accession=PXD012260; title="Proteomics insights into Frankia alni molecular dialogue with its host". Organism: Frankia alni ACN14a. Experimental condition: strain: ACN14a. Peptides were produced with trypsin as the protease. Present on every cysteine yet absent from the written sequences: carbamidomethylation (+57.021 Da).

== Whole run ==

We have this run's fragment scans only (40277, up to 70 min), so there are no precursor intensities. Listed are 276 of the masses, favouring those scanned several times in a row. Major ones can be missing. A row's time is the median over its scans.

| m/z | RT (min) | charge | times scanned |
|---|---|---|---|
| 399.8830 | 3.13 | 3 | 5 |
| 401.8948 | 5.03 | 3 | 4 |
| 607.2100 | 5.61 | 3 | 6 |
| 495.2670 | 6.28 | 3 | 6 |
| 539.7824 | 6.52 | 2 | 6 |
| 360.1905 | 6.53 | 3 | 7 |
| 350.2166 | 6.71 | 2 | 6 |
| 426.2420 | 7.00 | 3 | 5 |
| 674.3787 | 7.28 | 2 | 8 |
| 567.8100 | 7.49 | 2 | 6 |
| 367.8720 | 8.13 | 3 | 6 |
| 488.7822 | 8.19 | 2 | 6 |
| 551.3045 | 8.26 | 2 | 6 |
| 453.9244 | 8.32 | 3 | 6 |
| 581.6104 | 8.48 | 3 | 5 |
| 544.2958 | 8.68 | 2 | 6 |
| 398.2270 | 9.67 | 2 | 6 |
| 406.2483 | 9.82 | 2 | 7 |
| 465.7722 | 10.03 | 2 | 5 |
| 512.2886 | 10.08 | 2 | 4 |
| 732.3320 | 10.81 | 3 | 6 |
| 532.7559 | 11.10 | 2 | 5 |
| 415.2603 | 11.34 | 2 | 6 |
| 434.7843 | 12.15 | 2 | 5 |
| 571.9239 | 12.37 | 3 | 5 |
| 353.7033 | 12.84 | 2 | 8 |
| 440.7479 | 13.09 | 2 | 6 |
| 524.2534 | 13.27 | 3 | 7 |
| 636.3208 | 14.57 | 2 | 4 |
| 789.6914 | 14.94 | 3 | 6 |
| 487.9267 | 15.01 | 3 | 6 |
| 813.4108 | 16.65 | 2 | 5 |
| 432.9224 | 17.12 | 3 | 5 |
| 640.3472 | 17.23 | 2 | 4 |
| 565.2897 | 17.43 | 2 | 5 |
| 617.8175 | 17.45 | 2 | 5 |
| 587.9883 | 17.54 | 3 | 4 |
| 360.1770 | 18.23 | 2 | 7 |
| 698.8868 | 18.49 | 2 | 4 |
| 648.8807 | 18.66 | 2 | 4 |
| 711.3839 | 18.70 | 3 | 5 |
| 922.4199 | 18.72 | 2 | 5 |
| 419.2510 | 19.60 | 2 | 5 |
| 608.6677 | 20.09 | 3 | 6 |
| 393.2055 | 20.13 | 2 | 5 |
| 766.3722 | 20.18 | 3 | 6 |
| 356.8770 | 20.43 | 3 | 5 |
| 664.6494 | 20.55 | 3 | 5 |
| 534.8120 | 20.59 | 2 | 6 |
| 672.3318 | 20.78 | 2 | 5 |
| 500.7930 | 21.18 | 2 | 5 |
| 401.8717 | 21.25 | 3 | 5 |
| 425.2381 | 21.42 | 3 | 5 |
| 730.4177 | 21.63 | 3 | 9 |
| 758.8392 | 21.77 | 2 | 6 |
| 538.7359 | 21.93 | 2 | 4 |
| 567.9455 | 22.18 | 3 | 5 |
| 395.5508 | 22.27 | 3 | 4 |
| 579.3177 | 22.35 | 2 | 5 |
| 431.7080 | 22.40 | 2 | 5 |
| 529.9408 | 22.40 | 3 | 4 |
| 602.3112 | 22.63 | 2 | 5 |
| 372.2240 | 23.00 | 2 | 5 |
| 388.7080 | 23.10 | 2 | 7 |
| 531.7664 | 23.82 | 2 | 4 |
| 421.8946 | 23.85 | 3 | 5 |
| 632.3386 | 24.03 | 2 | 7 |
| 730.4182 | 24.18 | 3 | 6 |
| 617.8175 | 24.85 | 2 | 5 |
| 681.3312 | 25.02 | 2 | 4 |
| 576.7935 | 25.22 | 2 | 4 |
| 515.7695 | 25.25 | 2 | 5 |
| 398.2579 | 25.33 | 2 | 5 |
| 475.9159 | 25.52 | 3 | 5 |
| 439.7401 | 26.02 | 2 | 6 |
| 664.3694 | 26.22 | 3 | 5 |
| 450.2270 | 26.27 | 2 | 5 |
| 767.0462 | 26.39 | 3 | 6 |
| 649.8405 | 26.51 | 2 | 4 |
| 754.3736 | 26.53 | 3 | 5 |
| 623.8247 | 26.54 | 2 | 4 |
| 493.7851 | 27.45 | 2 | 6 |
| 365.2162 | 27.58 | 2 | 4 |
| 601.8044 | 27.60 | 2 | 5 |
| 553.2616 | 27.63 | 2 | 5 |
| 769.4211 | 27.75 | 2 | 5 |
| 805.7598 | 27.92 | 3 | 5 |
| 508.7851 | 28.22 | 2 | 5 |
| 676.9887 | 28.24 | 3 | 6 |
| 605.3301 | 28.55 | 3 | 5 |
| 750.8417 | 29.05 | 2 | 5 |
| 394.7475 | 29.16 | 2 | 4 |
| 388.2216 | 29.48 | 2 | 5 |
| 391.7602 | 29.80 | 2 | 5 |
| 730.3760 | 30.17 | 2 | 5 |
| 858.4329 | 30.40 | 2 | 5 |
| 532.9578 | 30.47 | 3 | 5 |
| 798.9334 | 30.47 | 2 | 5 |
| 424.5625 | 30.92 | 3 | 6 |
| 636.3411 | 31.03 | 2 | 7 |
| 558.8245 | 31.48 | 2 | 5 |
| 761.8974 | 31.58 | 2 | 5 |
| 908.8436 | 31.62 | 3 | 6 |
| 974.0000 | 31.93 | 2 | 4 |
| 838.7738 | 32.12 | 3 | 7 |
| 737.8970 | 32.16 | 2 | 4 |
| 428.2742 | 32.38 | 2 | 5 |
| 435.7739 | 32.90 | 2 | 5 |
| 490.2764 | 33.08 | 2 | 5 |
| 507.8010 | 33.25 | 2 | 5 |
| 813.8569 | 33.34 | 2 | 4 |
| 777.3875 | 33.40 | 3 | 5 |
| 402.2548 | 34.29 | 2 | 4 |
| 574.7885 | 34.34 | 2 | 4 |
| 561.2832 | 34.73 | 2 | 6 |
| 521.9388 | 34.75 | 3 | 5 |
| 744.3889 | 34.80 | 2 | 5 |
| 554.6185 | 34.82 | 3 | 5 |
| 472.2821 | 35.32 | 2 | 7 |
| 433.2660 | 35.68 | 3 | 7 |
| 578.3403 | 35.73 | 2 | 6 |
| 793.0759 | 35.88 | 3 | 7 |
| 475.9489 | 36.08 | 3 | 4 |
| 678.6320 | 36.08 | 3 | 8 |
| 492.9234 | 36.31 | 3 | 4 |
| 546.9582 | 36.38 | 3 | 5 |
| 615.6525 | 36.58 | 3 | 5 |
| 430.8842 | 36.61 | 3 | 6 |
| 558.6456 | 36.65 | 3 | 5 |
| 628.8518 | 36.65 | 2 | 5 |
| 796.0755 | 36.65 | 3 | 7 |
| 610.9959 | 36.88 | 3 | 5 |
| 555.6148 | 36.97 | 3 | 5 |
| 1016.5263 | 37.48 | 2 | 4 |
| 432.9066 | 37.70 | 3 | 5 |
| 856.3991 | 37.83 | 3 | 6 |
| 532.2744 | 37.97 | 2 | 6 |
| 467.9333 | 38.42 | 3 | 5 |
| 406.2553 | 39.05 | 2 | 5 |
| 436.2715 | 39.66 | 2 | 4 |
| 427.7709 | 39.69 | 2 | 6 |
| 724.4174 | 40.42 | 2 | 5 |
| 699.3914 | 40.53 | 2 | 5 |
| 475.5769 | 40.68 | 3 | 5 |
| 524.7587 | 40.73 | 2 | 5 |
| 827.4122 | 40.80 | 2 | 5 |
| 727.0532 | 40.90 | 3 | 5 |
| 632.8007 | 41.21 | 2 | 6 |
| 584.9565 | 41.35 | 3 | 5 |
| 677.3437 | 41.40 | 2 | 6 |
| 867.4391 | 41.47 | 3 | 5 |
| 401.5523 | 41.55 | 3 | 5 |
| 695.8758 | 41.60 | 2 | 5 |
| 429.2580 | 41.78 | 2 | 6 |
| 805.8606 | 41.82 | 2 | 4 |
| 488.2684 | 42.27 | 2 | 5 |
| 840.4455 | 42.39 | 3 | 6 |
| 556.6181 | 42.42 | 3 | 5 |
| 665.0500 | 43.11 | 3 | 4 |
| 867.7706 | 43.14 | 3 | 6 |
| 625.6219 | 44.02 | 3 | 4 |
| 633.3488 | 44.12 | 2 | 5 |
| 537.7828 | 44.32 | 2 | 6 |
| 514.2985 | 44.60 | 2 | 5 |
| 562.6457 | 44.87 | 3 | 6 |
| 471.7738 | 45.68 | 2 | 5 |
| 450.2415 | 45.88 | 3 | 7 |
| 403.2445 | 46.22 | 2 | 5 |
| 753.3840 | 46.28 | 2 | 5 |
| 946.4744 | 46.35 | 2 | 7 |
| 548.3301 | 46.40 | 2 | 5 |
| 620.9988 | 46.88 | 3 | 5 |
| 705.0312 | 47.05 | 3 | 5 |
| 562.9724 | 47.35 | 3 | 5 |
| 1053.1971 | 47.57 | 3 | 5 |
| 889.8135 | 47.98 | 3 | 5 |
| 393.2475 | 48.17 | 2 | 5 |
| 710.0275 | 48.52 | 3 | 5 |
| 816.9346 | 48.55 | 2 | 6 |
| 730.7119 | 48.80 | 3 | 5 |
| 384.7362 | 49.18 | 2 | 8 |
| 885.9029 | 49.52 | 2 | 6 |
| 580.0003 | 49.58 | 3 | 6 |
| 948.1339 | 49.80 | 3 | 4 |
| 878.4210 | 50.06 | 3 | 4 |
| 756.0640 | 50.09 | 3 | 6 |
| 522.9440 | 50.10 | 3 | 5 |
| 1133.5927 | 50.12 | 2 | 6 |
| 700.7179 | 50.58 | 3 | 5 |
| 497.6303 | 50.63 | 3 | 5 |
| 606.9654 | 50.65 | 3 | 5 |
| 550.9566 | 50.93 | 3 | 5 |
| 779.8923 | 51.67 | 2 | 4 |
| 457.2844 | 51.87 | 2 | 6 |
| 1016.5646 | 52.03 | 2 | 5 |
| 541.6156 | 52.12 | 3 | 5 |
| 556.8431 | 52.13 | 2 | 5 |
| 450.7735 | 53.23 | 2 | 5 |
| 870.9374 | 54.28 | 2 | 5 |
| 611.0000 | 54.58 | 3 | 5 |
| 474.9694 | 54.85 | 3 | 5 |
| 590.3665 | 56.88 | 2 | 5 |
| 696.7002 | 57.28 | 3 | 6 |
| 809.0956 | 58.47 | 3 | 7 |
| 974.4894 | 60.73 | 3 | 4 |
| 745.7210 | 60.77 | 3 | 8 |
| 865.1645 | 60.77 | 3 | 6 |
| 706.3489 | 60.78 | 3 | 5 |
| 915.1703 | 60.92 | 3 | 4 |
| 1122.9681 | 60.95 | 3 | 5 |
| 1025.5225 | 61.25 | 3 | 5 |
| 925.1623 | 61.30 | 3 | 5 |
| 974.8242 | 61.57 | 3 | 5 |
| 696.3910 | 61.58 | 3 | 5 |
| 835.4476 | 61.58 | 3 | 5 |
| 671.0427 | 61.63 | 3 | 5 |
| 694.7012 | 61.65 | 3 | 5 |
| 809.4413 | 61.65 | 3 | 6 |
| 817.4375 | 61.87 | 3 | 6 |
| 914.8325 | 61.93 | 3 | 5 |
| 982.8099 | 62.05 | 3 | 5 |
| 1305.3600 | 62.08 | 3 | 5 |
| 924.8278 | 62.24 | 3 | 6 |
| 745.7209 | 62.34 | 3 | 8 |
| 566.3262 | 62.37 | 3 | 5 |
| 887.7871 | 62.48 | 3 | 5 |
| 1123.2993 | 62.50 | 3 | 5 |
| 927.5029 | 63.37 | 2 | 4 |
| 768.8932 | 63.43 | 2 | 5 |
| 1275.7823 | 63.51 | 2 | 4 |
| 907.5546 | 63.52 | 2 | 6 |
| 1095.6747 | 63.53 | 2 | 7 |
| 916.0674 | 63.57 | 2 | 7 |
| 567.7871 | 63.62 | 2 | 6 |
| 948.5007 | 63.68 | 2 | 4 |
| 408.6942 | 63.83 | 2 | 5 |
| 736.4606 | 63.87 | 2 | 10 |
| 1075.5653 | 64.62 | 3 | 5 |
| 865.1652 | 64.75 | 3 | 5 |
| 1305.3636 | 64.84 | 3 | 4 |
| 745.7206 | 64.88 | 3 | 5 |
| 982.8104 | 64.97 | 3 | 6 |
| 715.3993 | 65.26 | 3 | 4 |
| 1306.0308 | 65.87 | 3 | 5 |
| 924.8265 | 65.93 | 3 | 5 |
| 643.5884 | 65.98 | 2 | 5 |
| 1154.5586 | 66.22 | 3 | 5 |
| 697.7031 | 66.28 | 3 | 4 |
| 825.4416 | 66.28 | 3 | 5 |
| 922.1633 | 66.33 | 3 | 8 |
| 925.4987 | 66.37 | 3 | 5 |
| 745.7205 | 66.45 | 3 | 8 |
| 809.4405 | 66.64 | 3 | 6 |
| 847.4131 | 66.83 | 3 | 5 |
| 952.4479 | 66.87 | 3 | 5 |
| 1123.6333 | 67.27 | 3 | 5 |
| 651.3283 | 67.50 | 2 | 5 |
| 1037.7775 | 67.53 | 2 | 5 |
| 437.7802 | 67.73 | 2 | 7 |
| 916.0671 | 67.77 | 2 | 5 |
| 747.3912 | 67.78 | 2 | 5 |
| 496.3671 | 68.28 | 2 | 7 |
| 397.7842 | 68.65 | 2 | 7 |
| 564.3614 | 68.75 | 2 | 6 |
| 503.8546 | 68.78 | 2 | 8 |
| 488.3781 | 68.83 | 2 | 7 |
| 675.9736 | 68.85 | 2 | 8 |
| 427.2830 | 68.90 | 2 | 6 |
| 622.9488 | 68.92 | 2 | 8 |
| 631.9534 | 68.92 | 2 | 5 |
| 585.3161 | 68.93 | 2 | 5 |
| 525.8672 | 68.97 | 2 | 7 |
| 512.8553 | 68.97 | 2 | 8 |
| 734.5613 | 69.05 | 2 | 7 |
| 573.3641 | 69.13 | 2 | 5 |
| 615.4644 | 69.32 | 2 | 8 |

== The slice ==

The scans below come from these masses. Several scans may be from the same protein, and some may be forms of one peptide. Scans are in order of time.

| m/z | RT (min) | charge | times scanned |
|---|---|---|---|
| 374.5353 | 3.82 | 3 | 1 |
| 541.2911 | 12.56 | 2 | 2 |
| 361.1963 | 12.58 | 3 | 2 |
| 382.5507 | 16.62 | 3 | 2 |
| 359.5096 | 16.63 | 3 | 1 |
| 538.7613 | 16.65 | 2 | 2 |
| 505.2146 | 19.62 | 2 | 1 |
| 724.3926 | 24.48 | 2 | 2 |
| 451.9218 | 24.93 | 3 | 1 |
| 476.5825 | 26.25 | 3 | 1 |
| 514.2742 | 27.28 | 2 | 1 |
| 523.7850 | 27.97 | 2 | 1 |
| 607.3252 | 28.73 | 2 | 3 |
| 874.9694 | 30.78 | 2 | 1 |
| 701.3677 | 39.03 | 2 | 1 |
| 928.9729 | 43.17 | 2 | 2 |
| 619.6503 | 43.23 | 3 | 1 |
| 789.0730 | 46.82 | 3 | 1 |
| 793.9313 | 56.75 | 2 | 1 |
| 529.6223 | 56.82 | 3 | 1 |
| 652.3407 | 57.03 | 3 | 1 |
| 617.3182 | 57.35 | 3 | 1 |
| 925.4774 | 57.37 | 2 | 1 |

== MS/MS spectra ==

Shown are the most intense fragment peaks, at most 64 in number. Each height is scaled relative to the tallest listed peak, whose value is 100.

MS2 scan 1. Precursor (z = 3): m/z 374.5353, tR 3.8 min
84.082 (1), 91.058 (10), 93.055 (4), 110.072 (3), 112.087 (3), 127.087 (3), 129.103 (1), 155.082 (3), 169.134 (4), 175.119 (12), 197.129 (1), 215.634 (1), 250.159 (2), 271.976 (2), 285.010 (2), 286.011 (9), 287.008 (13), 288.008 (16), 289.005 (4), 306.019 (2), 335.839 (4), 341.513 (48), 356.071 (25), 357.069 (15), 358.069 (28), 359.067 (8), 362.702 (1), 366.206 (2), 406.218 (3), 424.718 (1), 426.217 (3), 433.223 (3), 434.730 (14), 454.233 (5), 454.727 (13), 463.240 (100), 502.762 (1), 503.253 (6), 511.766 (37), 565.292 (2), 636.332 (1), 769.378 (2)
Explained peaks: 175.119: y1 +R; 362.702: y6 2+; 406.218: y7 2+ +S; 434.730: y8 2+ +G; 463.240: y9 2+ +G; 511.766: y10 2+ +P; 341.513: y10 3+; 197.129: b2 +VP; 565.292: y4-NH3; 636.332: y5-NH3; 426.217: y8-NH3 2+; 454.233: y9-H2O 2+; 454.727: y9-NH3 2+; 502.762: y10-H2O 2+; 503.253: y10-NH3 2+; 169.134: a2; 127.087: internal PG-CO; 155.082: internal PG; 110.072: Imm-H; 112.087: Imm-R-NH3
Putative IDs: {"VPGGSAAHNRR": "99%"}
Protein: Aspartate--tRNA(Asp/Asn) ligase (aspS, Q0RRF5)

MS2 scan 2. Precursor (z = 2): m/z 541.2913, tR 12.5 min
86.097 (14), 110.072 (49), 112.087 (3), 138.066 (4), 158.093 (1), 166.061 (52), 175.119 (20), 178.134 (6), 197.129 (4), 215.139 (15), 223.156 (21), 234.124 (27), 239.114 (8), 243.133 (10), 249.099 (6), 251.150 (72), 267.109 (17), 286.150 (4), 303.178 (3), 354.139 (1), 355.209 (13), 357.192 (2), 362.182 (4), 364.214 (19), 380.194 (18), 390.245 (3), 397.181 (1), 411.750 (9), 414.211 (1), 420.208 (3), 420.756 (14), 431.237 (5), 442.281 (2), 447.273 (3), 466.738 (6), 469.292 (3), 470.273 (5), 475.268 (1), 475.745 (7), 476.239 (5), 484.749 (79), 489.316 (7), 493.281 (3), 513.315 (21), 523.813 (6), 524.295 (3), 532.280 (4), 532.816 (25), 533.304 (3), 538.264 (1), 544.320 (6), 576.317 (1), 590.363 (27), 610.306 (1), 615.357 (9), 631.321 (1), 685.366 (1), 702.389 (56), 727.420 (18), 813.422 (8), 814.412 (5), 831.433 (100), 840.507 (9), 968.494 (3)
Explained peaks: 175.119: y1 +R; 303.178: y2 +Q; 431.237: y3 +Q; 544.320: y4 +L; 615.357: y5 +A; 702.389: y6 +S; 831.433: y7 +E; 968.494: y8 +H; 484.749: y8 2+; 251.150: b2 +IH; 380.194: b3 +E; 538.264: b5 +SA; 158.093: y1-NH3; 286.150: y2-NH3; 414.211: y3-NH3; 685.366: y6-NH3; 813.422: y7-H2O; 814.412: y7-NH3; 475.745: y8-H2O 2+; 476.239: y8-NH3 2+; 362.182: b3-H2O; 223.156: a2; 239.114: internal HE-CO; 249.099: internal HE-H2O; 267.109: internal HE; 354.139: internal HES; 86.097: Imm-L/I; 110.072: Imm-H; 112.087: Imm-R-NH3
Putative IDs: {"IHESALQQR": "99%"}
Protein: Aspartate--tRNA(Asp/Asn) ligase (aspS, Q0RRF5)
Likely co-fragmented peptide: EILHTVSKR (2+, m/z 541.82): 243.133: b2; 390.245: y3; 489.316: y4; 493.281: b4; 590.363: y5; 727.420: y6; 840.507: y7

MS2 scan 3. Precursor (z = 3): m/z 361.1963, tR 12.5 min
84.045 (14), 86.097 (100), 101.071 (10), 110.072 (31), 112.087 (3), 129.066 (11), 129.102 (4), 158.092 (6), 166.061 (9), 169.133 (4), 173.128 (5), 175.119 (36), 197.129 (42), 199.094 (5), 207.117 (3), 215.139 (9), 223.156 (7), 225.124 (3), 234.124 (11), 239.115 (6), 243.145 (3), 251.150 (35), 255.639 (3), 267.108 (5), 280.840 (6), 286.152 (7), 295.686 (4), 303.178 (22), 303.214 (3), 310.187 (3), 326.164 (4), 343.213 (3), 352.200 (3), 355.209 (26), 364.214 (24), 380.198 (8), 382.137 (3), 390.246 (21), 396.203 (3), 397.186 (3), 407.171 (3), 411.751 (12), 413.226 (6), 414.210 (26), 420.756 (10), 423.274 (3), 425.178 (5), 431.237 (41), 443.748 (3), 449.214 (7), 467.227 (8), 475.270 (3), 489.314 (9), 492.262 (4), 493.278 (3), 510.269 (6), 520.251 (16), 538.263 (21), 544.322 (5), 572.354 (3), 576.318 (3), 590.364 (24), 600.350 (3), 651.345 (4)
Same neutral mass as scan 2, at another charge and at about the same time. Recurring here: scan 2's b2, b3, b5, y1, y2, y3 and y4.
Explained peaks: 175.119: y1 +R; 303.178: y2 +Q; 431.237: y3 +Q; 544.322: y4 +L; 251.150: b2 +IH; 380.198: b3 +E; 467.227: b4 +S; 538.263: b5 +A; 651.345: b6 +L; 158.092: y1-NH3; 286.152: y2-NH3; 413.226: y3-H2O; 414.210: y3-NH3; 449.214: b4-H2O; 520.251: b5-H2O; 223.156: a2; 352.200: a3; 510.269: a5; 239.115: internal HE-CO; 267.108: internal HE; 425.178: internal HESA; 84.045: Imm-E-H2O; 86.097: Imm-L/I; 101.071: Imm-Q; 110.072: Imm-H; 112.087: Imm-R-NH3
Putative IDs: {"IHESALQQR": "99%"}
Protein: Aspartate--tRNA(Asp/Asn) ligase (aspS, Q0RRF5)

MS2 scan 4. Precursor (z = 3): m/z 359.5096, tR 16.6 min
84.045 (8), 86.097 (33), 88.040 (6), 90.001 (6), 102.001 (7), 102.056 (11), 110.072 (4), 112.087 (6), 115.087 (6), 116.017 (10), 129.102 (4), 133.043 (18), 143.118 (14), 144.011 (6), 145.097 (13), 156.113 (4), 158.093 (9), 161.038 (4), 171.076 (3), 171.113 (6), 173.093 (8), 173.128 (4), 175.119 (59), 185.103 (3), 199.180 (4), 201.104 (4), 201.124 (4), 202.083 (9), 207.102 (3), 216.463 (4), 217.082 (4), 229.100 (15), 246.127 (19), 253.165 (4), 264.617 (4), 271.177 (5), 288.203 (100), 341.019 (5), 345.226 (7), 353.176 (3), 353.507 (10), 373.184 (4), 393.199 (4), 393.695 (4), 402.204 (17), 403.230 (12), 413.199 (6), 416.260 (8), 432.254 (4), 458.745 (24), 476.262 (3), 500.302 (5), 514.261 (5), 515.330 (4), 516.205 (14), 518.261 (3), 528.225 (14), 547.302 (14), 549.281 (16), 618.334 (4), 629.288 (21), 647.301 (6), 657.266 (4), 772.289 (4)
Explained peaks: 175.119: y1 +R; 288.203: y2 +L; 403.230: y3 +D; 647.301: y5 +DE; 402.204: y6 2+ +R; 458.745: y7 2+ +L; 158.093: y1-NH3; 271.177: y2-NH3; 514.261: y4-H2O; 629.288: y5-H2O; 393.199: y6-H2O 2+; 393.695: y6-NH3 2+; 413.199: b3-NH3; 207.102: b3-NH3 2+; 528.225: b4-NH3; 264.617: b4-NH3 2+; 657.266: b5-NH3; 772.289: b6-NH3; 133.043: a1; 246.127: a2; 353.507: precursor-H2O 3+; 516.205: internal RDED; 84.045: Imm-E-H2O; 86.097: Imm-L/I; 88.040: Imm-D; 102.056: Imm-E; 112.087: Imm-R-NH3
Putative IDs: {"CLRDEDLR": "99%"}
Protein: Aspartate--tRNA(Asp/Asn) ligase (aspS, Q0RRF5)

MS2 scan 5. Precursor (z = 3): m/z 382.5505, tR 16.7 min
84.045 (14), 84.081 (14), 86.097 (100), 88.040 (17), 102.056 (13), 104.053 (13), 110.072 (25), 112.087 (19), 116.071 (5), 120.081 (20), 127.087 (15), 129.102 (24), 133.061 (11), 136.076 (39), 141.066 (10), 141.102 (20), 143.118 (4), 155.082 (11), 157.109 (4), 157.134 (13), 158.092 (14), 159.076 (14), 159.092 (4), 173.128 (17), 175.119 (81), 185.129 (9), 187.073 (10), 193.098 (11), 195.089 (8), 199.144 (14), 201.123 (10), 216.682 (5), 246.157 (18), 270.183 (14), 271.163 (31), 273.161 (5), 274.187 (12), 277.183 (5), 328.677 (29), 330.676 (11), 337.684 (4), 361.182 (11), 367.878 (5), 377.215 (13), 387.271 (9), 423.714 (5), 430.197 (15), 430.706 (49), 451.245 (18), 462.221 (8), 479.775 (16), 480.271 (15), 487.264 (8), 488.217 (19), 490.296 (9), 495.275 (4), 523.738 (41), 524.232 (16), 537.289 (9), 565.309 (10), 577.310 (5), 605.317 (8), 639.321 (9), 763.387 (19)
Explained peaks: 175.119: y1 +R; 377.215: y3 +TT; 490.296: y4 +L; 605.317: y5 +D; 495.275: y8 2+ +RLD; 157.109: b2 2+ +RR; 271.163: b4 2+ +LD; 328.677: b5 2+ +D; 158.092: y1-NH3; 639.321: b5-NH3; 86.097: Imm-L/I; 88.040: Imm-D; 112.087: Imm-R-NH3
Putative IDs: {"RRLDDLTTR": "99%"}
Protein: Aspartate--tRNA(Asp/Asn) ligase (aspS, Q0RRF5)

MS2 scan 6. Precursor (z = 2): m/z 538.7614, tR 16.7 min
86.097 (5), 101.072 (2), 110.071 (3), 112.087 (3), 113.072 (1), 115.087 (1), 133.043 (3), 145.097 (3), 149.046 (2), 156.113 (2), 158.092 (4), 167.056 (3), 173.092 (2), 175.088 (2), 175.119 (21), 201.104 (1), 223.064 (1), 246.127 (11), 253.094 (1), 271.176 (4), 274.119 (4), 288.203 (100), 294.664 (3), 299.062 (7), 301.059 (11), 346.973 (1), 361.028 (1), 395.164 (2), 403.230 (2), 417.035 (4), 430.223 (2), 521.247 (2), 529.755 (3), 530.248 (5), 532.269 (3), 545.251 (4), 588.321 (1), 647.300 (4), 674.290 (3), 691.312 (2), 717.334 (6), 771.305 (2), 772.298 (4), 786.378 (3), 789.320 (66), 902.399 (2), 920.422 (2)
The same neutral mass as scan 4, at another charge and at about the same time. Shared peaks include that scan's y1, y2, y3 and y5.
Explained peaks: 175.119: y1 +R; 288.203: y2 +L; 403.230: y3 +D; 532.269: y4 +E; 647.300: y5 +D; 274.119: b2 +CL; 430.223: b3 +R; 545.251: b4 +D; 674.290: b5 +E; 789.320: b6 +D; 395.164: b6 2+; 902.399: b7 +L; 158.092: y1-NH3; 271.176: y2-NH3; 786.378: y6-NH3; 771.305: b6-H2O; 772.298: b6-NH3; 133.043: a1; 246.127: a2; 529.755: precursor-H2O 2+; 530.248: precursor-NH3 2+; 86.097: Imm-L/I; 112.087: Imm-R-NH3
Putative IDs: {"CLRDEDLR": "99%"}
Protein: Aspartate--tRNA(Asp/Asn) ligase (aspS, Q0RRF5)

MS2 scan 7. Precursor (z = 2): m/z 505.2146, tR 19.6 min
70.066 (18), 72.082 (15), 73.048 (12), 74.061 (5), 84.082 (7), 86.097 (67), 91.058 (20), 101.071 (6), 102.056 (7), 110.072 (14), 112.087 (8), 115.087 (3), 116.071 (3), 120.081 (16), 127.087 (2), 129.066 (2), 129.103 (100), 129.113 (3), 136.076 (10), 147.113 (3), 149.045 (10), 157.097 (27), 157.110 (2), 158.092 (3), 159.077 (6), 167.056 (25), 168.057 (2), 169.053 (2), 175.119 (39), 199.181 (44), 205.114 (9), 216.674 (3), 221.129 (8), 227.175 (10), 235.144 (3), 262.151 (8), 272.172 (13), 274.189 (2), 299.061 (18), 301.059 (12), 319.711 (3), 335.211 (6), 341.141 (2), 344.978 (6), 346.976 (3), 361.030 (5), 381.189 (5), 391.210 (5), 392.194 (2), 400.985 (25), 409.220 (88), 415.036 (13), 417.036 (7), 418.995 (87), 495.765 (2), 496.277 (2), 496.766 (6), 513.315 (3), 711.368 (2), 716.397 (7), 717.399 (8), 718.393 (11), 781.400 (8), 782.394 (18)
Explained peaks: nothing assigned
Putative IDs: no peptide assigned

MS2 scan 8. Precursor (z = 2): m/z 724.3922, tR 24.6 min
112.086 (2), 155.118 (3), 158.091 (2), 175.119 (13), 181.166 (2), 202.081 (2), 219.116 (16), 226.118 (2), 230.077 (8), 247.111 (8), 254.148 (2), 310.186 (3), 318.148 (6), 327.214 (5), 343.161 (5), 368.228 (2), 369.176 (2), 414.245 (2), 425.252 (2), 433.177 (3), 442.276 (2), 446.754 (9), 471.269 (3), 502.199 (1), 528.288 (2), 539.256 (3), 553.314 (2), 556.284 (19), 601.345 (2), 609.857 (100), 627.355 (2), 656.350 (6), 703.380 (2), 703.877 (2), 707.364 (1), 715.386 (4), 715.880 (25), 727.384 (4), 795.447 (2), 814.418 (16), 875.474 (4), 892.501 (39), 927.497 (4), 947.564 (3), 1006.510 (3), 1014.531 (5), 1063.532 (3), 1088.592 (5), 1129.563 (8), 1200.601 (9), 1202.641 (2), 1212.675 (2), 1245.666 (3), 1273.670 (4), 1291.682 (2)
Explained peaks: 175.119: y1 +R; 442.276: y4 +GPL; 627.355: y6 +GQ; 795.447: y8 +PA; 892.501: y9 +P; 446.754: y9 2+; 553.314: y11 2+ +GR; 609.857: y12 2+ +L; 230.077: b2 +ND; 343.161: b3 +L; 556.284: b5 +GR; 1006.510: b10; 1063.532: b11 +G; 1273.670: b13 +PL; 158.091: y1-NH3; 368.228: y3-NH3; 425.252: y4-NH3; 875.474: y9-NH3; 1088.592: y11-NH3; 601.345: y12-NH3 2+; 539.256: b5-NH3; 202.081: a2; 528.288: a5; 1245.666: a13; 715.386: precursor-H2O 2+; 715.880: precursor-NH3 2+; 226.118: internal PAG; 327.214: internal LGR; 112.086: Imm-R-NH3
Putative IDs: {"NDLGRPPAGQGPLR": "99%"}
Protein: Aspartate--tRNA(Asp/Asn) ligase (aspS, Q0RRF5)

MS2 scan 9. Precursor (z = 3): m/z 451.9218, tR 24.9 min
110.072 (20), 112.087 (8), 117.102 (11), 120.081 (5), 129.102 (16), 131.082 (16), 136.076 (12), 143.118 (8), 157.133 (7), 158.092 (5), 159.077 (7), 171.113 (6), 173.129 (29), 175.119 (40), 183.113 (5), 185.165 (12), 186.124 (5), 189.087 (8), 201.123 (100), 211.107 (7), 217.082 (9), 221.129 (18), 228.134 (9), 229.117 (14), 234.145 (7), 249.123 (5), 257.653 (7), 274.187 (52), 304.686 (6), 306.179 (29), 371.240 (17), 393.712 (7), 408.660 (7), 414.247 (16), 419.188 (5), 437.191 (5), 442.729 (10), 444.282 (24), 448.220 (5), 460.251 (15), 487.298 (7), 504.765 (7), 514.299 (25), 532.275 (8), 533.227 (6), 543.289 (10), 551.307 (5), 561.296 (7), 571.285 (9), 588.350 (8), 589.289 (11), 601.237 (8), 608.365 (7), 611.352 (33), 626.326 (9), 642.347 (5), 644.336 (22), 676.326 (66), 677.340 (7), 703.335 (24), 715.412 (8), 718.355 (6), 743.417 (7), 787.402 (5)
Explained peaks: 175.119: y1 +R; 514.299: y4 +PIE; 257.653: y4 2+; 611.352: y5 +P; 306.179: y5 2+; 171.113: b2 +AV; 543.289: b5 +RTD; 644.336: b6 +T; 158.092: y1-NH3; 626.326: b6-H2O; 460.251: b9-H2O 2+; 143.118: a2; 112.087: Imm-R-NH3
Putative IDs: {"AVRTDTVPPIER": "99%"}
Protein: Aspartate--tRNA(Asp/Asn) ligase (aspS, Q0RRF5)

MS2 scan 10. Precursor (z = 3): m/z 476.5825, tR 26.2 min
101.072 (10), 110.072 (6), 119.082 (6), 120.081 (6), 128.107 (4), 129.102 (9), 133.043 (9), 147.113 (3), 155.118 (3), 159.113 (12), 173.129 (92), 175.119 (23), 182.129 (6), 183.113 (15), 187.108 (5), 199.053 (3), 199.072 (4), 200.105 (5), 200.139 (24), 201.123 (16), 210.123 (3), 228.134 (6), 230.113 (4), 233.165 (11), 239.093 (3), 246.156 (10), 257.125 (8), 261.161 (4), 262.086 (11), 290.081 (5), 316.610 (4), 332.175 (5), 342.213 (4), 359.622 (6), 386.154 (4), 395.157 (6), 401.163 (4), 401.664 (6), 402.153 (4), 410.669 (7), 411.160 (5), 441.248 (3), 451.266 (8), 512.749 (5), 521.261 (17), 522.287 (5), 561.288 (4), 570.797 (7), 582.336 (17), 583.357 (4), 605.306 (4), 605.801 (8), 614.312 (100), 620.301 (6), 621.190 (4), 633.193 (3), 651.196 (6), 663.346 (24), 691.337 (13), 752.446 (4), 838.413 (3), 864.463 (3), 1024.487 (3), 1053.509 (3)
Explained peaks: 175.119: y1 +R; 441.248: y7 2+; 521.261: y8 2+ +C; 570.797: y9 2+ +V; 614.312: y10 2+ +S; 201.123: b2 +TV; 522.287: y4-NH3; 864.463: y7-NH3; 1024.487: y8-NH3; 512.749: y8-NH3 2+; 605.306: y10-H2O 2+; 605.801: y10-NH3 2+; 183.113: b2-H2O; 173.129: a2; 159.113: internal VS-CO; 187.108: internal VS; 110.072: Imm-H; 133.043: Imm-C(cam)
Putative IDs: {"TVSVCGWVAHRR": "90%"}
Protein: Aspartate--tRNA(Asp/Asn) ligase (aspS, Q0RRF5)

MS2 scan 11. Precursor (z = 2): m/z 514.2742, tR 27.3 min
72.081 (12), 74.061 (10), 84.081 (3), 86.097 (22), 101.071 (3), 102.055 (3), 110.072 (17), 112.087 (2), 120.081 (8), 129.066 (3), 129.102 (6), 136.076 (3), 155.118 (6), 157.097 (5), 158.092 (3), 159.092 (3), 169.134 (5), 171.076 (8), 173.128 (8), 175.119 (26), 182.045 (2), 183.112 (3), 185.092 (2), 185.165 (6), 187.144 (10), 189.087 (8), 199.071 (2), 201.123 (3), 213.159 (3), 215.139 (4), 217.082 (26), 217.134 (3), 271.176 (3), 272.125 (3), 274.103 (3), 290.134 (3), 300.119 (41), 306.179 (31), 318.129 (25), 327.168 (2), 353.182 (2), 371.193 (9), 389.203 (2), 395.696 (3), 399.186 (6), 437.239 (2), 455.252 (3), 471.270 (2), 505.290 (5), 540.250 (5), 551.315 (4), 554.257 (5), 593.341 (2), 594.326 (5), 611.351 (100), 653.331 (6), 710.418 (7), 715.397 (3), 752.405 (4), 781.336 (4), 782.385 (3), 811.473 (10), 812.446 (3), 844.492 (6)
Compared with scan 9, the neutral mass is about 326.21 Da lighter. The peaks in common include scan 9's y1, y5 and y5 2+. Shifted by that mass: that scan's b5 to 217.082 (b2 here), b6 to 318.129 (b3 here).
Explained peaks: 175.119: y1 +R; 611.351: y5; 306.179: y5 2+; 710.418: y6 +V; 811.473: y7 +T; 217.082: b2 +TD; 318.129: b3 +T; 158.092: y1-NH3; 593.341: y5-H2O; 594.326: y5-NH3; 199.071: b2-H2O; 300.119: b3-H2O; 399.186: b4-H2O; 74.061: a1; 189.087: a2; 290.134: a3; 173.128: internal TV-CO; 183.112: internal TV-H2O; 201.123: internal TV; 437.239: internal PPIE; 72.081: Imm-V; 86.097: Imm-L/I; 102.055: Imm-E; 112.087: Imm-R-NH3
Putative IDs: {"TDTVPPIER": "99%"}
Protein: Aspartate--tRNA(Asp/Asn) ligase (aspS, Q0RRF5)

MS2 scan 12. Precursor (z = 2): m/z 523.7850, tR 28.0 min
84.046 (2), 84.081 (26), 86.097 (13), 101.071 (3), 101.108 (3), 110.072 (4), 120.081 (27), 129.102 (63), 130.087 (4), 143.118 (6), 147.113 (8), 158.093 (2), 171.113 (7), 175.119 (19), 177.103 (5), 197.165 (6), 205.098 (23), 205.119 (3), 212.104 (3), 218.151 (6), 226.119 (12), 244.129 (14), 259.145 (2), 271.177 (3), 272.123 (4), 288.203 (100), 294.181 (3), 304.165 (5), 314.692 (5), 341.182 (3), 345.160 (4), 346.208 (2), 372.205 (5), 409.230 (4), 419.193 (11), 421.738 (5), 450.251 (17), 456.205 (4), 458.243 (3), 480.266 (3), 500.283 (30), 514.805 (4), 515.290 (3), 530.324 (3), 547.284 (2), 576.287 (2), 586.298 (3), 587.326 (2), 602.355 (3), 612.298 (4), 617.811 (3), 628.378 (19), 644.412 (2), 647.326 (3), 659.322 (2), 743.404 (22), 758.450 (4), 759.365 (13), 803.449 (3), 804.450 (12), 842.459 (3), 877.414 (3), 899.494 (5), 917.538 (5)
Explained peaks: 175.119: y1 +R; 288.203: y2 +L; 500.283: y4 +PD; 628.378: y5 +K; 314.692: y5 2+; 743.404: y6 +D; 372.205: y6 2+; 421.738: y7 2+ +V; 899.494: y8 +G; 450.251: y8 2+; 205.098: b2 +FG; 304.165: b3 +V; 419.193: b4 +D; 547.284: b5 +K; 759.365: b7 +PD; 158.093: y1-NH3; 271.177: y2-NH3; 177.103: a2; 244.129: internal DK; 272.123: internal GVD; 341.182: internal DKP; 456.205: internal DKPD; 84.081: Imm-K-NH3; 86.097: Imm-L/I; 101.108: Imm-K; 120.081: Imm-F
Putative IDs: {"FGVDKPDLR": "99%"}
Protein: Aspartate--tRNA(Asp/Asn) ligase (aspS, Q0RRF5)

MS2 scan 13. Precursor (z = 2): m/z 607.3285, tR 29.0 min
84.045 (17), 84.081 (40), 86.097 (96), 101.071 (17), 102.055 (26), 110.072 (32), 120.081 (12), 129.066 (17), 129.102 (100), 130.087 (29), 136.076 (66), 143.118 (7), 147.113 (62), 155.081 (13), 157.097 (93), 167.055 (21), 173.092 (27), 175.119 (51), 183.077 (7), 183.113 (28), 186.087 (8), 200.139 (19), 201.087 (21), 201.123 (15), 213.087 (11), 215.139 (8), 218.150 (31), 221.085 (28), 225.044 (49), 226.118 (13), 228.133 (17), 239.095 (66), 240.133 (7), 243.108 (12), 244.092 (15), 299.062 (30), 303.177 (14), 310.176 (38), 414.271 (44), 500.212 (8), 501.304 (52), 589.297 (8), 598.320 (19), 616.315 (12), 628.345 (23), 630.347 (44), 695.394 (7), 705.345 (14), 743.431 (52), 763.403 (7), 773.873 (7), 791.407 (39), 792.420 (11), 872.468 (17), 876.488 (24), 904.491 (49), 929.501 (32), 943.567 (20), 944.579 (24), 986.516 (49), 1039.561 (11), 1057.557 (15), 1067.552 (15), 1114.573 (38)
Explained peaks: 147.113: y1 +K; 218.150: y2 +A; 414.271: y4 +PV; 501.304: y5 +S; 630.347: y6 +E; 743.431: y7 +L; 872.468: y8 +E; 929.501: y9 +G; 986.516: y10 +G; 1057.557: y11 +A; 1114.573: y12 +G; 157.097: b2 +VG; 228.133: b3 +A; 130.087: y1-NH3; 201.123: y2-NH3; 129.102: a2; 200.139: a3; 598.320: precursor-H2O 2+; 101.071: internal GA-CO; 129.066: internal GA; 186.087: internal GAG; 243.108: internal GAGG; 244.092: internal GGE; 84.045: Imm-E-H2O; 84.081: Imm-K-NH3; 86.097: Imm-L/I; 102.055: Imm-E
Putative IDs: {"VGAGGELESPVAK": "90%"}
Protein: Aspartate--tRNA(Asp/Asn) ligase (aspS, Q0RRF5)

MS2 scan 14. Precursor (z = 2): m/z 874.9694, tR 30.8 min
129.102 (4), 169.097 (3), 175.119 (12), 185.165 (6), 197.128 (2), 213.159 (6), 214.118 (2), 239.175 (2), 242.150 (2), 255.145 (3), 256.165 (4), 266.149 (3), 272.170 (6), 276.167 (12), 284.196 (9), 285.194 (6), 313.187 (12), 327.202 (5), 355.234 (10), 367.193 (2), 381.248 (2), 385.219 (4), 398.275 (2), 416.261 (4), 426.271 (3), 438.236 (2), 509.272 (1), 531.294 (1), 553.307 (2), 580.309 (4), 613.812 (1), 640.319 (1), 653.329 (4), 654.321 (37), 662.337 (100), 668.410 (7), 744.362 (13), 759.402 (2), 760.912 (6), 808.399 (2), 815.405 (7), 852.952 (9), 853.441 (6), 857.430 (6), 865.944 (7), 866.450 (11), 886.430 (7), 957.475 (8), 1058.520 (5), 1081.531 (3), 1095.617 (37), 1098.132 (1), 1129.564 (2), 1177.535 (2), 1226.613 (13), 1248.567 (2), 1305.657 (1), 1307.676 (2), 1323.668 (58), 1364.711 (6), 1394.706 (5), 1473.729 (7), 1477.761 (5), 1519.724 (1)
Explained peaks: 175.119: y1 +R; 744.362: y8; 815.405: y9 +A; 886.430: y10 +A; 957.475: y11 +A; 1058.520: y12 +T; 1129.564: y13 +A; 1226.613: y14 +P; 613.812: y14 2+; 1323.668: y15 +P; 662.337: y15 2+; 1394.706: y16 +A; 213.159: b2 +VI; 284.196: b3 +A; 355.234: b4 +A; 426.271: b5 +A; 1305.657: y15-H2O; 653.329: y15-H2O 2+; 185.165: a2; 398.275: a5; 866.450: precursor-NH3 2+; 169.097: internal AP; 214.118: internal AAA; 256.165: internal IAA; 266.149: internal APP; 327.202: internal IAAA; 438.236: internal PPATA; 509.272: internal PPATAA
Putative IDs: {"VIAAAPPATAAAPASAGGER": "99%"}
Protein: Aspartate--tRNA(Asp/Asn) ligase (aspS, Q0RRF5)

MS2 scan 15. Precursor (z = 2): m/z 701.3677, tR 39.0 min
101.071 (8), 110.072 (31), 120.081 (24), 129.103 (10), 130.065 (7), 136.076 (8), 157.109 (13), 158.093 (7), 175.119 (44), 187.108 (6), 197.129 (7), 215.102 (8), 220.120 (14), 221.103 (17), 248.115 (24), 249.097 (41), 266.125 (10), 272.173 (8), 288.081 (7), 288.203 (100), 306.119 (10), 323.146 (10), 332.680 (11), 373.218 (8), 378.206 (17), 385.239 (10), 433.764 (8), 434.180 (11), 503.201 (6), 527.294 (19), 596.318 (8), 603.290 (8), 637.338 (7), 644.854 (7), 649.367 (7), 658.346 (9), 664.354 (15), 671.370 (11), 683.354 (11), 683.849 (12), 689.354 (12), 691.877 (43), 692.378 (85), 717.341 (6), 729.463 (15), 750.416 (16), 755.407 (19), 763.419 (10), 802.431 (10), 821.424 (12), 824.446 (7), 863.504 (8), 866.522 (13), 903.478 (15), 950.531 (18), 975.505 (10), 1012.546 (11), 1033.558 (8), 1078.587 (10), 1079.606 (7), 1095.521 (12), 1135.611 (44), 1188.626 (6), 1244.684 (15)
Explained peaks: 175.119: y1 +R; 288.203: y2 +L; 649.367: y5 +FVD; 750.416: y6 +T; 863.504: y7 +L; 950.531: y8 +S; 1078.587: y9 +Q; 1135.611: y10 +G; 266.125: b2 +QH; 323.146: b3 +G; 157.109: y1-H2O; 158.093: y1-NH3; 248.115: b2-H2O; 249.097: b2-NH3; 306.119: b3-NH3; 434.180: b4-NH3; 1095.521: b10-H2O; 101.071: a1; 187.108: internal VD-CO; 215.102: internal VD; 110.072: Imm-H; 120.081: Imm-F
Putative IDs: {"QHGQSLTFVDLR via the M+1 peak": "99%"}
Protein: Aspartate--tRNA(Asp/Asn) ligase (aspS, Q0RRF5)

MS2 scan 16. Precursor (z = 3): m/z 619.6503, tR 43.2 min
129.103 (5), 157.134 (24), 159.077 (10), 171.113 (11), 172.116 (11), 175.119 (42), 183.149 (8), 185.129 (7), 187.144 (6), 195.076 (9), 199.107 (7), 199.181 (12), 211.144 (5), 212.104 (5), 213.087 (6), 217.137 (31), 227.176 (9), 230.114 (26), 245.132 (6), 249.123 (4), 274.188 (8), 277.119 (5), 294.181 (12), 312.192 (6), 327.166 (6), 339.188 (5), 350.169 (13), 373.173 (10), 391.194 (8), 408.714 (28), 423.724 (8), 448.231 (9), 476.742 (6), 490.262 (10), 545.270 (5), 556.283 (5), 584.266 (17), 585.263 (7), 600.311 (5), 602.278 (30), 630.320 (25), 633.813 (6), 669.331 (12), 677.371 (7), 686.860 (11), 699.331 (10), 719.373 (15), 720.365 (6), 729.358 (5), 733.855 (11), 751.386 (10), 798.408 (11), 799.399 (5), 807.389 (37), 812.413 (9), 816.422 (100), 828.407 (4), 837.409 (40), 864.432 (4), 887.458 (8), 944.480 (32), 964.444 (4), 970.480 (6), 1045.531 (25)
Explained peaks: 175.119: y1 +R; 391.194: y3 +TD; 490.262: y4 +V; 719.373: y6 +TQ; 816.422: y7 +P; 408.714: y7 2+; 887.458: y8 +A; 944.480: y9 +G; 1045.531: y10 +T; 230.114: b2 +TQ; 602.278: b6; 699.331: b7 +P; 812.413: b8 +L; 970.480: b10 +TG; 600.311: y5-H2O; 798.408: y7-H2O; 799.399: y7-NH3; 212.104: b2-H2O; 213.087: b2-NH3; 584.266: b6-H2O; 159.077: internal TG; 171.113: internal GL; 183.149: internal PL-CO; 199.107: internal PT; 211.144: internal PL; 294.181: internal PLT-H2O; 312.192: internal PLT; 327.166: internal PTQ; 373.173: internal SGLD
Putative IDs: {"TQSGLDPLTGAPTQVTDR": "99%"}
Protein: Aspartate--tRNA(Asp/Asn) ligase (aspS, Q0RRF5)

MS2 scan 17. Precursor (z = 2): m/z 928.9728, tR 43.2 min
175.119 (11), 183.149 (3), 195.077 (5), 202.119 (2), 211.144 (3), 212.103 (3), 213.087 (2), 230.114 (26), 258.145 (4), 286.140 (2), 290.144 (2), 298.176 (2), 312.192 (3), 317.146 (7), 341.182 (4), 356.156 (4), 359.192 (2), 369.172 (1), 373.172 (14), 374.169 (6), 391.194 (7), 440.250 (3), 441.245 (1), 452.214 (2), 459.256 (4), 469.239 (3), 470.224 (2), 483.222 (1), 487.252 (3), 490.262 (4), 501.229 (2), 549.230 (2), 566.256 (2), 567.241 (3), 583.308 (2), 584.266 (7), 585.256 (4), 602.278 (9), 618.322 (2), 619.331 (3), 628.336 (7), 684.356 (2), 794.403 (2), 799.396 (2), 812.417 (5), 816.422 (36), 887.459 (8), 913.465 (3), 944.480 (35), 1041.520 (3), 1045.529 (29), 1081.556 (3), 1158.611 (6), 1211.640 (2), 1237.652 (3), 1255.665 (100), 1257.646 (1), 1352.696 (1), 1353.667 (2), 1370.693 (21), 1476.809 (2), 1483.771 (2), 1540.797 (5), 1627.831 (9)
The same neutral mass as scan 16, in a different charge state and at about the same time. The peaks in common include scan 16's b8, y1, y3, y4, y7, y8, y9 and y10.
Explained peaks: 175.119: y1 +R; 290.144: y2 +D; 391.194: y3 +T; 490.262: y4 +V; 618.322: y5 +Q; 816.422: y7 +PT; 887.459: y8 +A; 944.480: y9 +G; 1045.529: y10 +T; 1158.611: y11 +L; 1255.665: y12 +P; 628.336: y12 2+; 1370.693: y13 +D; 1483.771: y14 +L; 1540.797: y15 +G; 1627.831: y16 +S; 230.114: b2 +TQ; 317.146: b3 +S; 374.169: b4 +G; 487.252: b5 +L; 602.278: b6 +D; 812.417: b8 +PL; 913.465: b9 +T; 1041.520: b11 +GA; 799.396: y7-NH3; 1237.652: y12-H2O; 619.331: y12-H2O 2+; 1353.667: y13-NH3; 212.103: b2-H2O; 213.087: b2-NH3; 356.156: b4-H2O; 469.239: b5-H2O; 470.224: b5-NH3; 584.266: b6-H2O; 585.256: b6-NH3; 794.403: b8-H2O; 202.119: a2; 459.256: a5; 183.149: internal PL-CO; 211.144: internal PL; 258.145: internal SGL; 286.140: internal GLD; 312.192: internal PLT; 373.172: internal SGLD; 440.250: internal PLTGA
Putative IDs: {"TQSGLDPLTGAPTQVTDR": "99%"}
Protein: Aspartate--tRNA(Asp/Asn) ligase (aspS, Q0RRF5)

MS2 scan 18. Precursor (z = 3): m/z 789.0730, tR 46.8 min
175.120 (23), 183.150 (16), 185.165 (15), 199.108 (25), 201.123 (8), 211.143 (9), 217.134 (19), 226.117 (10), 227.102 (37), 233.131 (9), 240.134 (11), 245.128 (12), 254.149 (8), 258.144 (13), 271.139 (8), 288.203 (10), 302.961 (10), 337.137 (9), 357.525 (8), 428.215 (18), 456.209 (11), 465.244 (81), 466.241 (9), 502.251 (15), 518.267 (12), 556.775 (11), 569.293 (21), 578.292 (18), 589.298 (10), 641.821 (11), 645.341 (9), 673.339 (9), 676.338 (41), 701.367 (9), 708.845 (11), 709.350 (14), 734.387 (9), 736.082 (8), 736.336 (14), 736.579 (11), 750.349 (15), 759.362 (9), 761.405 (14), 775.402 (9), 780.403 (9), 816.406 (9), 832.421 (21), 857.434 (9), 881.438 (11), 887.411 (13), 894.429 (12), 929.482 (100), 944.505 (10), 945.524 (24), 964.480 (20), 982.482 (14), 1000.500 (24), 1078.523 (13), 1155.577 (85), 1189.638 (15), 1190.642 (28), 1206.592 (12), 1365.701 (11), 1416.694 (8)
Explained peaks: 175.120: y1 +R; 518.267: y5; 589.298: y6 +A; 676.338: y7 +S; 775.402: y8 +V; 832.421: y9 +G; 929.482: y10 +P; 465.244: y10 2+; 1155.577: y12 +PE; 578.292: y12 2+; 1365.701: y14 +PI; 887.411: b9; 1000.500: b10 +L; 569.293: y12-H2O 2+; 982.482: b10-H2O; 183.150: internal LP-CO; 199.108: internal PE-CO; 211.143: internal LP; 226.117: internal QP; 227.102: internal PE; 240.134: internal VSA-H2O; 254.149: internal PGV; 258.144: internal VSA; 428.215: internal TTQP; 456.209: internal PATGE
Putative IDs: {"TTTQPATGELPIPEPGVSAASGQR": "90%"}
Protein: Aspartate--tRNA(Asp/Asn) ligase (aspS, Q0RRF5)

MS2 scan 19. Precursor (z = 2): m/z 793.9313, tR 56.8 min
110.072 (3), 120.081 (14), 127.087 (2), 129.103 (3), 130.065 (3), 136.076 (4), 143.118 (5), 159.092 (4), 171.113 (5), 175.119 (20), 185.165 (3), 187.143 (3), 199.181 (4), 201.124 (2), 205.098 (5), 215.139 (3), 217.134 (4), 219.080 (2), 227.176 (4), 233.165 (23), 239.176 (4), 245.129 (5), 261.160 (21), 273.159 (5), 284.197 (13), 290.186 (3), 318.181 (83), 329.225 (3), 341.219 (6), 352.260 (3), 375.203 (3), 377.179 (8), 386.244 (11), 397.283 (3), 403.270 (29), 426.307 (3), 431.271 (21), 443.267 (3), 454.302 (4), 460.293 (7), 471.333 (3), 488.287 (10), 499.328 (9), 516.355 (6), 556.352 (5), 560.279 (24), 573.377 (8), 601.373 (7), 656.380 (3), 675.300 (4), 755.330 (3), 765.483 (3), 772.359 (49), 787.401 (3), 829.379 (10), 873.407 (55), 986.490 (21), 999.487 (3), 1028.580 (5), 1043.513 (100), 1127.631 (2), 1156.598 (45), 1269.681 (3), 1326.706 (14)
Explained peaks: 175.119: y1 +R; 560.279: y5; 675.300: y6 +D; 772.359: y7 +P; 873.407: y8 +T; 986.490: y9 +I; 1043.513: y10 +G; 1156.598: y11 +L; 1269.681: y12 +L; 1326.706: y13 +G; 261.160: b2 +IF; 318.181: b3 +G; 431.271: b4 +L; 601.373: b6 +LG; 755.330: y7-NH3; 233.165: a2; 290.186: a3; 403.270: a4; 573.377: a6; 143.118: internal GL-CO; 171.113: internal GL; 187.143: internal IT-CO; 199.181: internal LL-CO; 205.098: internal FG; 215.139: internal IT; 227.176: internal LL; 284.197: internal GLL; 341.219: internal GLLG; 397.283: internal LLGI; 120.081: Imm-F
Putative IDs: {"IFGLLGITPDEANAR": "99%"}
Protein: Aspartate--tRNA(Asp/Asn) ligase (aspS, Q0RRF5)

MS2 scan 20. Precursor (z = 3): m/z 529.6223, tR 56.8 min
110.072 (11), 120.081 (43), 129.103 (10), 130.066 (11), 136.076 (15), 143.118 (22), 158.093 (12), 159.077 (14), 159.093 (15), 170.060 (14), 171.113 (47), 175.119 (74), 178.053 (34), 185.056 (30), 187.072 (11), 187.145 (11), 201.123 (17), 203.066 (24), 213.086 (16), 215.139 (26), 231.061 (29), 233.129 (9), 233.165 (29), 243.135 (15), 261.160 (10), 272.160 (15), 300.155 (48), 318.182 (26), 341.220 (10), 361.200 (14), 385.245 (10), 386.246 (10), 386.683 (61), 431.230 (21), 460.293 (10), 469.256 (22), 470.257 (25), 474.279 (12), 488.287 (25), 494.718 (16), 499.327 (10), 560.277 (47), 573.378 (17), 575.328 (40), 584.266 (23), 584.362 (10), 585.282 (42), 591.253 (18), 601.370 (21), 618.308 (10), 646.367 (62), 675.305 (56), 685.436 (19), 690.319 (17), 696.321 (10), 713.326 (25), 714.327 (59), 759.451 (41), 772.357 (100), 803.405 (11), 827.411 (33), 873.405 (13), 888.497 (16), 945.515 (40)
The same neutral mass as scan 19, in a different charge state and at about the same time. Recurring here: that scan's b2, b3, b6, y1, y5, y6, y7 and y8.
Explained peaks: 175.119: y1 +R; 560.277: y5; 675.305: y6 +D; 772.357: y7 +P; 386.683: y7 2+; 873.405: y8 +T; 261.160: b2 +IF; 318.182: b3 +G; 601.370: b6 +LLG; 158.093: y1-NH3; 233.165: a2; 573.378: a6; 272.160: internal GIT; 341.220: internal GLLG; 385.245: internal LGIT; 120.081: Imm-F
Putative IDs: {"IFGLLGITPDEANAR": "99%"}
Protein: Aspartate--tRNA(Asp/Asn) ligase (aspS, Q0RRF5)

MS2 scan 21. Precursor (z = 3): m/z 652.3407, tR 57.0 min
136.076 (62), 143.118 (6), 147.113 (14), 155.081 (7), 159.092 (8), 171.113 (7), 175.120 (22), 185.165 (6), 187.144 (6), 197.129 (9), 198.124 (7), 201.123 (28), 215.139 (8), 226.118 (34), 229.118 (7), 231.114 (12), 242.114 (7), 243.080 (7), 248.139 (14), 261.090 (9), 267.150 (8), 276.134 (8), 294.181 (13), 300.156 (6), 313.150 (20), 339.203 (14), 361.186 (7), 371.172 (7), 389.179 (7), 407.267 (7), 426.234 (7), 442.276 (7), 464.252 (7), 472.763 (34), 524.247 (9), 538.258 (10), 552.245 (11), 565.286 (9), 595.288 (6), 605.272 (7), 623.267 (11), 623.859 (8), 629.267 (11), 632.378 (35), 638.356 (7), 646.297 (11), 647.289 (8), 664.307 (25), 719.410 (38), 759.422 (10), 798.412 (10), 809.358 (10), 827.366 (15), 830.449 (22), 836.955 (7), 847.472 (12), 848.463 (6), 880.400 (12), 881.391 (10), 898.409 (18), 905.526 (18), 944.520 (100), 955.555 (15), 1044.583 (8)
Explained peaks: 147.113: y1 +K; 294.181: y2 +F; 407.267: y3 +L; 632.378: y5 +PQ; 719.410: y6 +S; 847.472: y7 +Q; 944.520: y8 +P; 472.763: y8 2+; 276.134: b2 +QF; 664.307: b6; 827.366: b7 +Y; 898.409: b8 +A; 830.449: y7-NH3; 464.252: y8-NH3 2+; 646.297: b6-H2O; 647.289: b6-NH3; 809.358: b7-H2O; 880.400: b8-H2O; 881.391: b8-NH3; 248.139: a2; 155.081: internal PG; 198.124: internal PQ-CO; 226.118: internal PQ; 242.114: internal PGS; 313.150: internal PQS; 339.203: internal LPQ; 389.179: internal FPGS; 426.234: internal LPQS; 552.245: internal PGSFY; 136.076: Imm-Y
Putative IDs: {"QFPGSFYALPQSPQLFK": "99%"}
Protein: Aspartate--tRNA(Asp/Asn) ligase (aspS, Q0RRF5)

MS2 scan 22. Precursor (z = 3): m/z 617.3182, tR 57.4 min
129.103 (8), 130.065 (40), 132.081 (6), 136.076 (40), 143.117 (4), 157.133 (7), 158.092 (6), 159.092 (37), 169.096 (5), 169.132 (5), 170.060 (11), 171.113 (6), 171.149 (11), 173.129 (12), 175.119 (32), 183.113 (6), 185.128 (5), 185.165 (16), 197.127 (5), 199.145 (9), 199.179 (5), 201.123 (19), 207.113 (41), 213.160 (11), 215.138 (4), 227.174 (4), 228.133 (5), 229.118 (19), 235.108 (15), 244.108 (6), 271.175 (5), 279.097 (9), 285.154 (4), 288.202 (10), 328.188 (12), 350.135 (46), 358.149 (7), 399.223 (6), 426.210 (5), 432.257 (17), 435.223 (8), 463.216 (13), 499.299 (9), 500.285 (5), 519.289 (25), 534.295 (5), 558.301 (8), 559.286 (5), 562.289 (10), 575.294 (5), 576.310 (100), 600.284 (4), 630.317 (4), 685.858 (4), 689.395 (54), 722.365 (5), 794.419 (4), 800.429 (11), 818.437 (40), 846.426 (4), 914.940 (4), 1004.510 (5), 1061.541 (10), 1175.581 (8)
Explained peaks: 175.119: y1 +R; 288.202: y2 +I; 432.257: y4 +GS; 519.289: y5 +S; 576.310: y6 +G; 689.395: y7 +L; 818.437: y8 +E; 1004.510: y9 +W; 1061.541: y10 +G; 1175.581: y11 +N; 235.108: b2 +AY; 350.135: b3 +D; 463.216: b4 +L; 562.289: b5 +V; 158.092: y1-NH3; 271.175: y2-NH3; 558.301: y6-H2O; 559.286: y6-NH3; 800.429: y8-H2O; 685.858: y13-NH3 2+; 207.113: a2; 435.223: a4; 534.295: a5; 143.117: internal LG-CO; 171.113: internal LG; 173.129: internal SI-CO; 183.113: internal SI-H2O; 185.165: internal LV-CO; 201.123: internal SI; 213.160: internal LV; 228.133: internal LN; 229.118: internal DL; 244.108: internal GW; 279.097: internal YD; 285.154: internal LNG; 328.188: internal DLV; 358.149: internal NGW; 136.076: Imm-Y; 159.092: Imm-W
Putative IDs: {"AYDLVLNGWELGSGSIR": "99%"}
Protein: Aspartate--tRNA(Asp/Asn) ligase (aspS, Q0RRF5)

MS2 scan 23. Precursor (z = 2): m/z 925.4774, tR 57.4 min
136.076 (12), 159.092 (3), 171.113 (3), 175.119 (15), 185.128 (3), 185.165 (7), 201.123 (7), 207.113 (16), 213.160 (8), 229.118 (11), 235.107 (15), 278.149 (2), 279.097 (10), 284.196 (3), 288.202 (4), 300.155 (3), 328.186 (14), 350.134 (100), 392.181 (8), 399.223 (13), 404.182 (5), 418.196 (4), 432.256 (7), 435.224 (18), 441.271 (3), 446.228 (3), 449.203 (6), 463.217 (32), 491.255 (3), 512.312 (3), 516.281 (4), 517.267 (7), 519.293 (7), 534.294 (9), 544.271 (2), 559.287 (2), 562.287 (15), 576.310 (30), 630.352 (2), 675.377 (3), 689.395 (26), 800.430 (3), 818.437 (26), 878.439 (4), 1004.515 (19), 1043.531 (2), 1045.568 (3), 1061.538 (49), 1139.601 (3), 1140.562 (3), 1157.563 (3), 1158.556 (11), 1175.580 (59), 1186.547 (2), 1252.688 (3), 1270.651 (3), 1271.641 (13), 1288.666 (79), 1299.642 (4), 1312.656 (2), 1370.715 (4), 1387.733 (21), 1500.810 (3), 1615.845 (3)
The same neutral mass as scan 22, at another charge and at about the same time. The peaks in common include that scan's y4, y5, y6, y7, y8, y9, y10 and y11.
Explained peaks: 175.119: y1 +R; 288.202: y2 +I; 432.256: y4 +GS; 519.293: y5 +S; 576.310: y6 +G; 689.395: y7 +L; 818.437: y8 +E; 1004.515: y9 +W; 1061.538: y10 +G; 1175.580: y11 +N; 1288.666: y12 +L; 1387.733: y13 +V; 1500.810: y14 +L; 1615.845: y15 +D; 235.107: b2 +AY; 350.134: b3 +D; 463.217: b4 +L; 562.287: b5 +V; 675.377: b6 +L; 559.287: y6-NH3; 800.430: y8-H2O; 1043.531: y10-H2O; 1157.563: y11-H2O; 1158.556: y11-NH3; 1270.651: y12-H2O; 1271.641: y12-NH3; 1370.715: y13-NH3; 544.271: b5-H2O; 207.113: a2; 435.224: a4; 534.294: a5; 171.113: internal LG; 185.165: internal LV-CO; 201.123: internal SI; 213.160: internal LV; 229.118: internal DL; 279.097: internal YD; 300.155: internal ELG; 328.186: internal DLV; 392.181: internal YDL; 441.271: internal DLVL; 136.076: Imm-Y; 159.092: Imm-W
Putative IDs: {"AYDLVLNGWELGSGSIR": "99%"}
Protein: Aspartate--tRNA(Asp/Asn) ligase (aspS, Q0RRF5)

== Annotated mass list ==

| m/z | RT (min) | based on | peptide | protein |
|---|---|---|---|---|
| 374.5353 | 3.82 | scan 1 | VPGGSAAHNRR | aspS |
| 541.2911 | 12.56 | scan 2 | IHESALQQR | aspS |
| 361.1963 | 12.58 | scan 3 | IHESALQQR | aspS |
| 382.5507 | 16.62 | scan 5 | RRLDDLTTR | aspS |
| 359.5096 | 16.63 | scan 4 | CLRDEDLR | aspS |
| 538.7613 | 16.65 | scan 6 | CLRDEDLR | aspS |
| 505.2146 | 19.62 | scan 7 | unassigned | - |
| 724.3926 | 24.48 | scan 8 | NDLGRPPAGQGPLR | aspS |
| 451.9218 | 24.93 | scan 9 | AVRTDTVPPIER | aspS |
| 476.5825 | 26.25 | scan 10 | TVSVCGWVAHRR | aspS |
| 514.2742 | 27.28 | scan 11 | TDTVPPIER | aspS |
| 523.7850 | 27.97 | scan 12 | FGVDKPDLR | aspS |
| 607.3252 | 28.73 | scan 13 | VGAGGELESPVAK | aspS |
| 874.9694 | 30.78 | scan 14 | VIAAAPPATAAAPASAGGER | aspS |
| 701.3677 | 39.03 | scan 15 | QHGQSLTFVDLR via the M+1 peak | aspS |
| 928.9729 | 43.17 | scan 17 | TQSGLDPLTGAPTQVTDR | aspS |
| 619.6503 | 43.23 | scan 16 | TQSGLDPLTGAPTQVTDR | aspS |
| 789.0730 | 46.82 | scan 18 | TTTQPATGELPIPEPGVSAASGQR | aspS |
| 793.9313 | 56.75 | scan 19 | IFGLLGITPDEANAR | aspS |
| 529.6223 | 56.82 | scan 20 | IFGLLGITPDEANAR | aspS |
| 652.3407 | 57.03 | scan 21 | QFPGSFYALPQSPQLFK | aspS |
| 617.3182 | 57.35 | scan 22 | AYDLVLNGWELGSGSIR | aspS |
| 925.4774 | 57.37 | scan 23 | AYDLVLNGWELGSGSIR | aspS |

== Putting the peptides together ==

- Scans 1, 2, 3, 4, 5, 6, 8, 9, 10, 11, 12, 13, 14, 15, 16, 17, 18, 19, 20, 21, 22 and 23: 17 peptides of Aspartate--tRNA(Asp/Asn) ligase (aspS, Q0RRF5). These scans cover residues 2-25, 44-67, 205-221, 238-245, 281-292, 302-310, 341-359, 373-385, 426-439, 488-528, 572-589 and 598-617 of its 618 residues.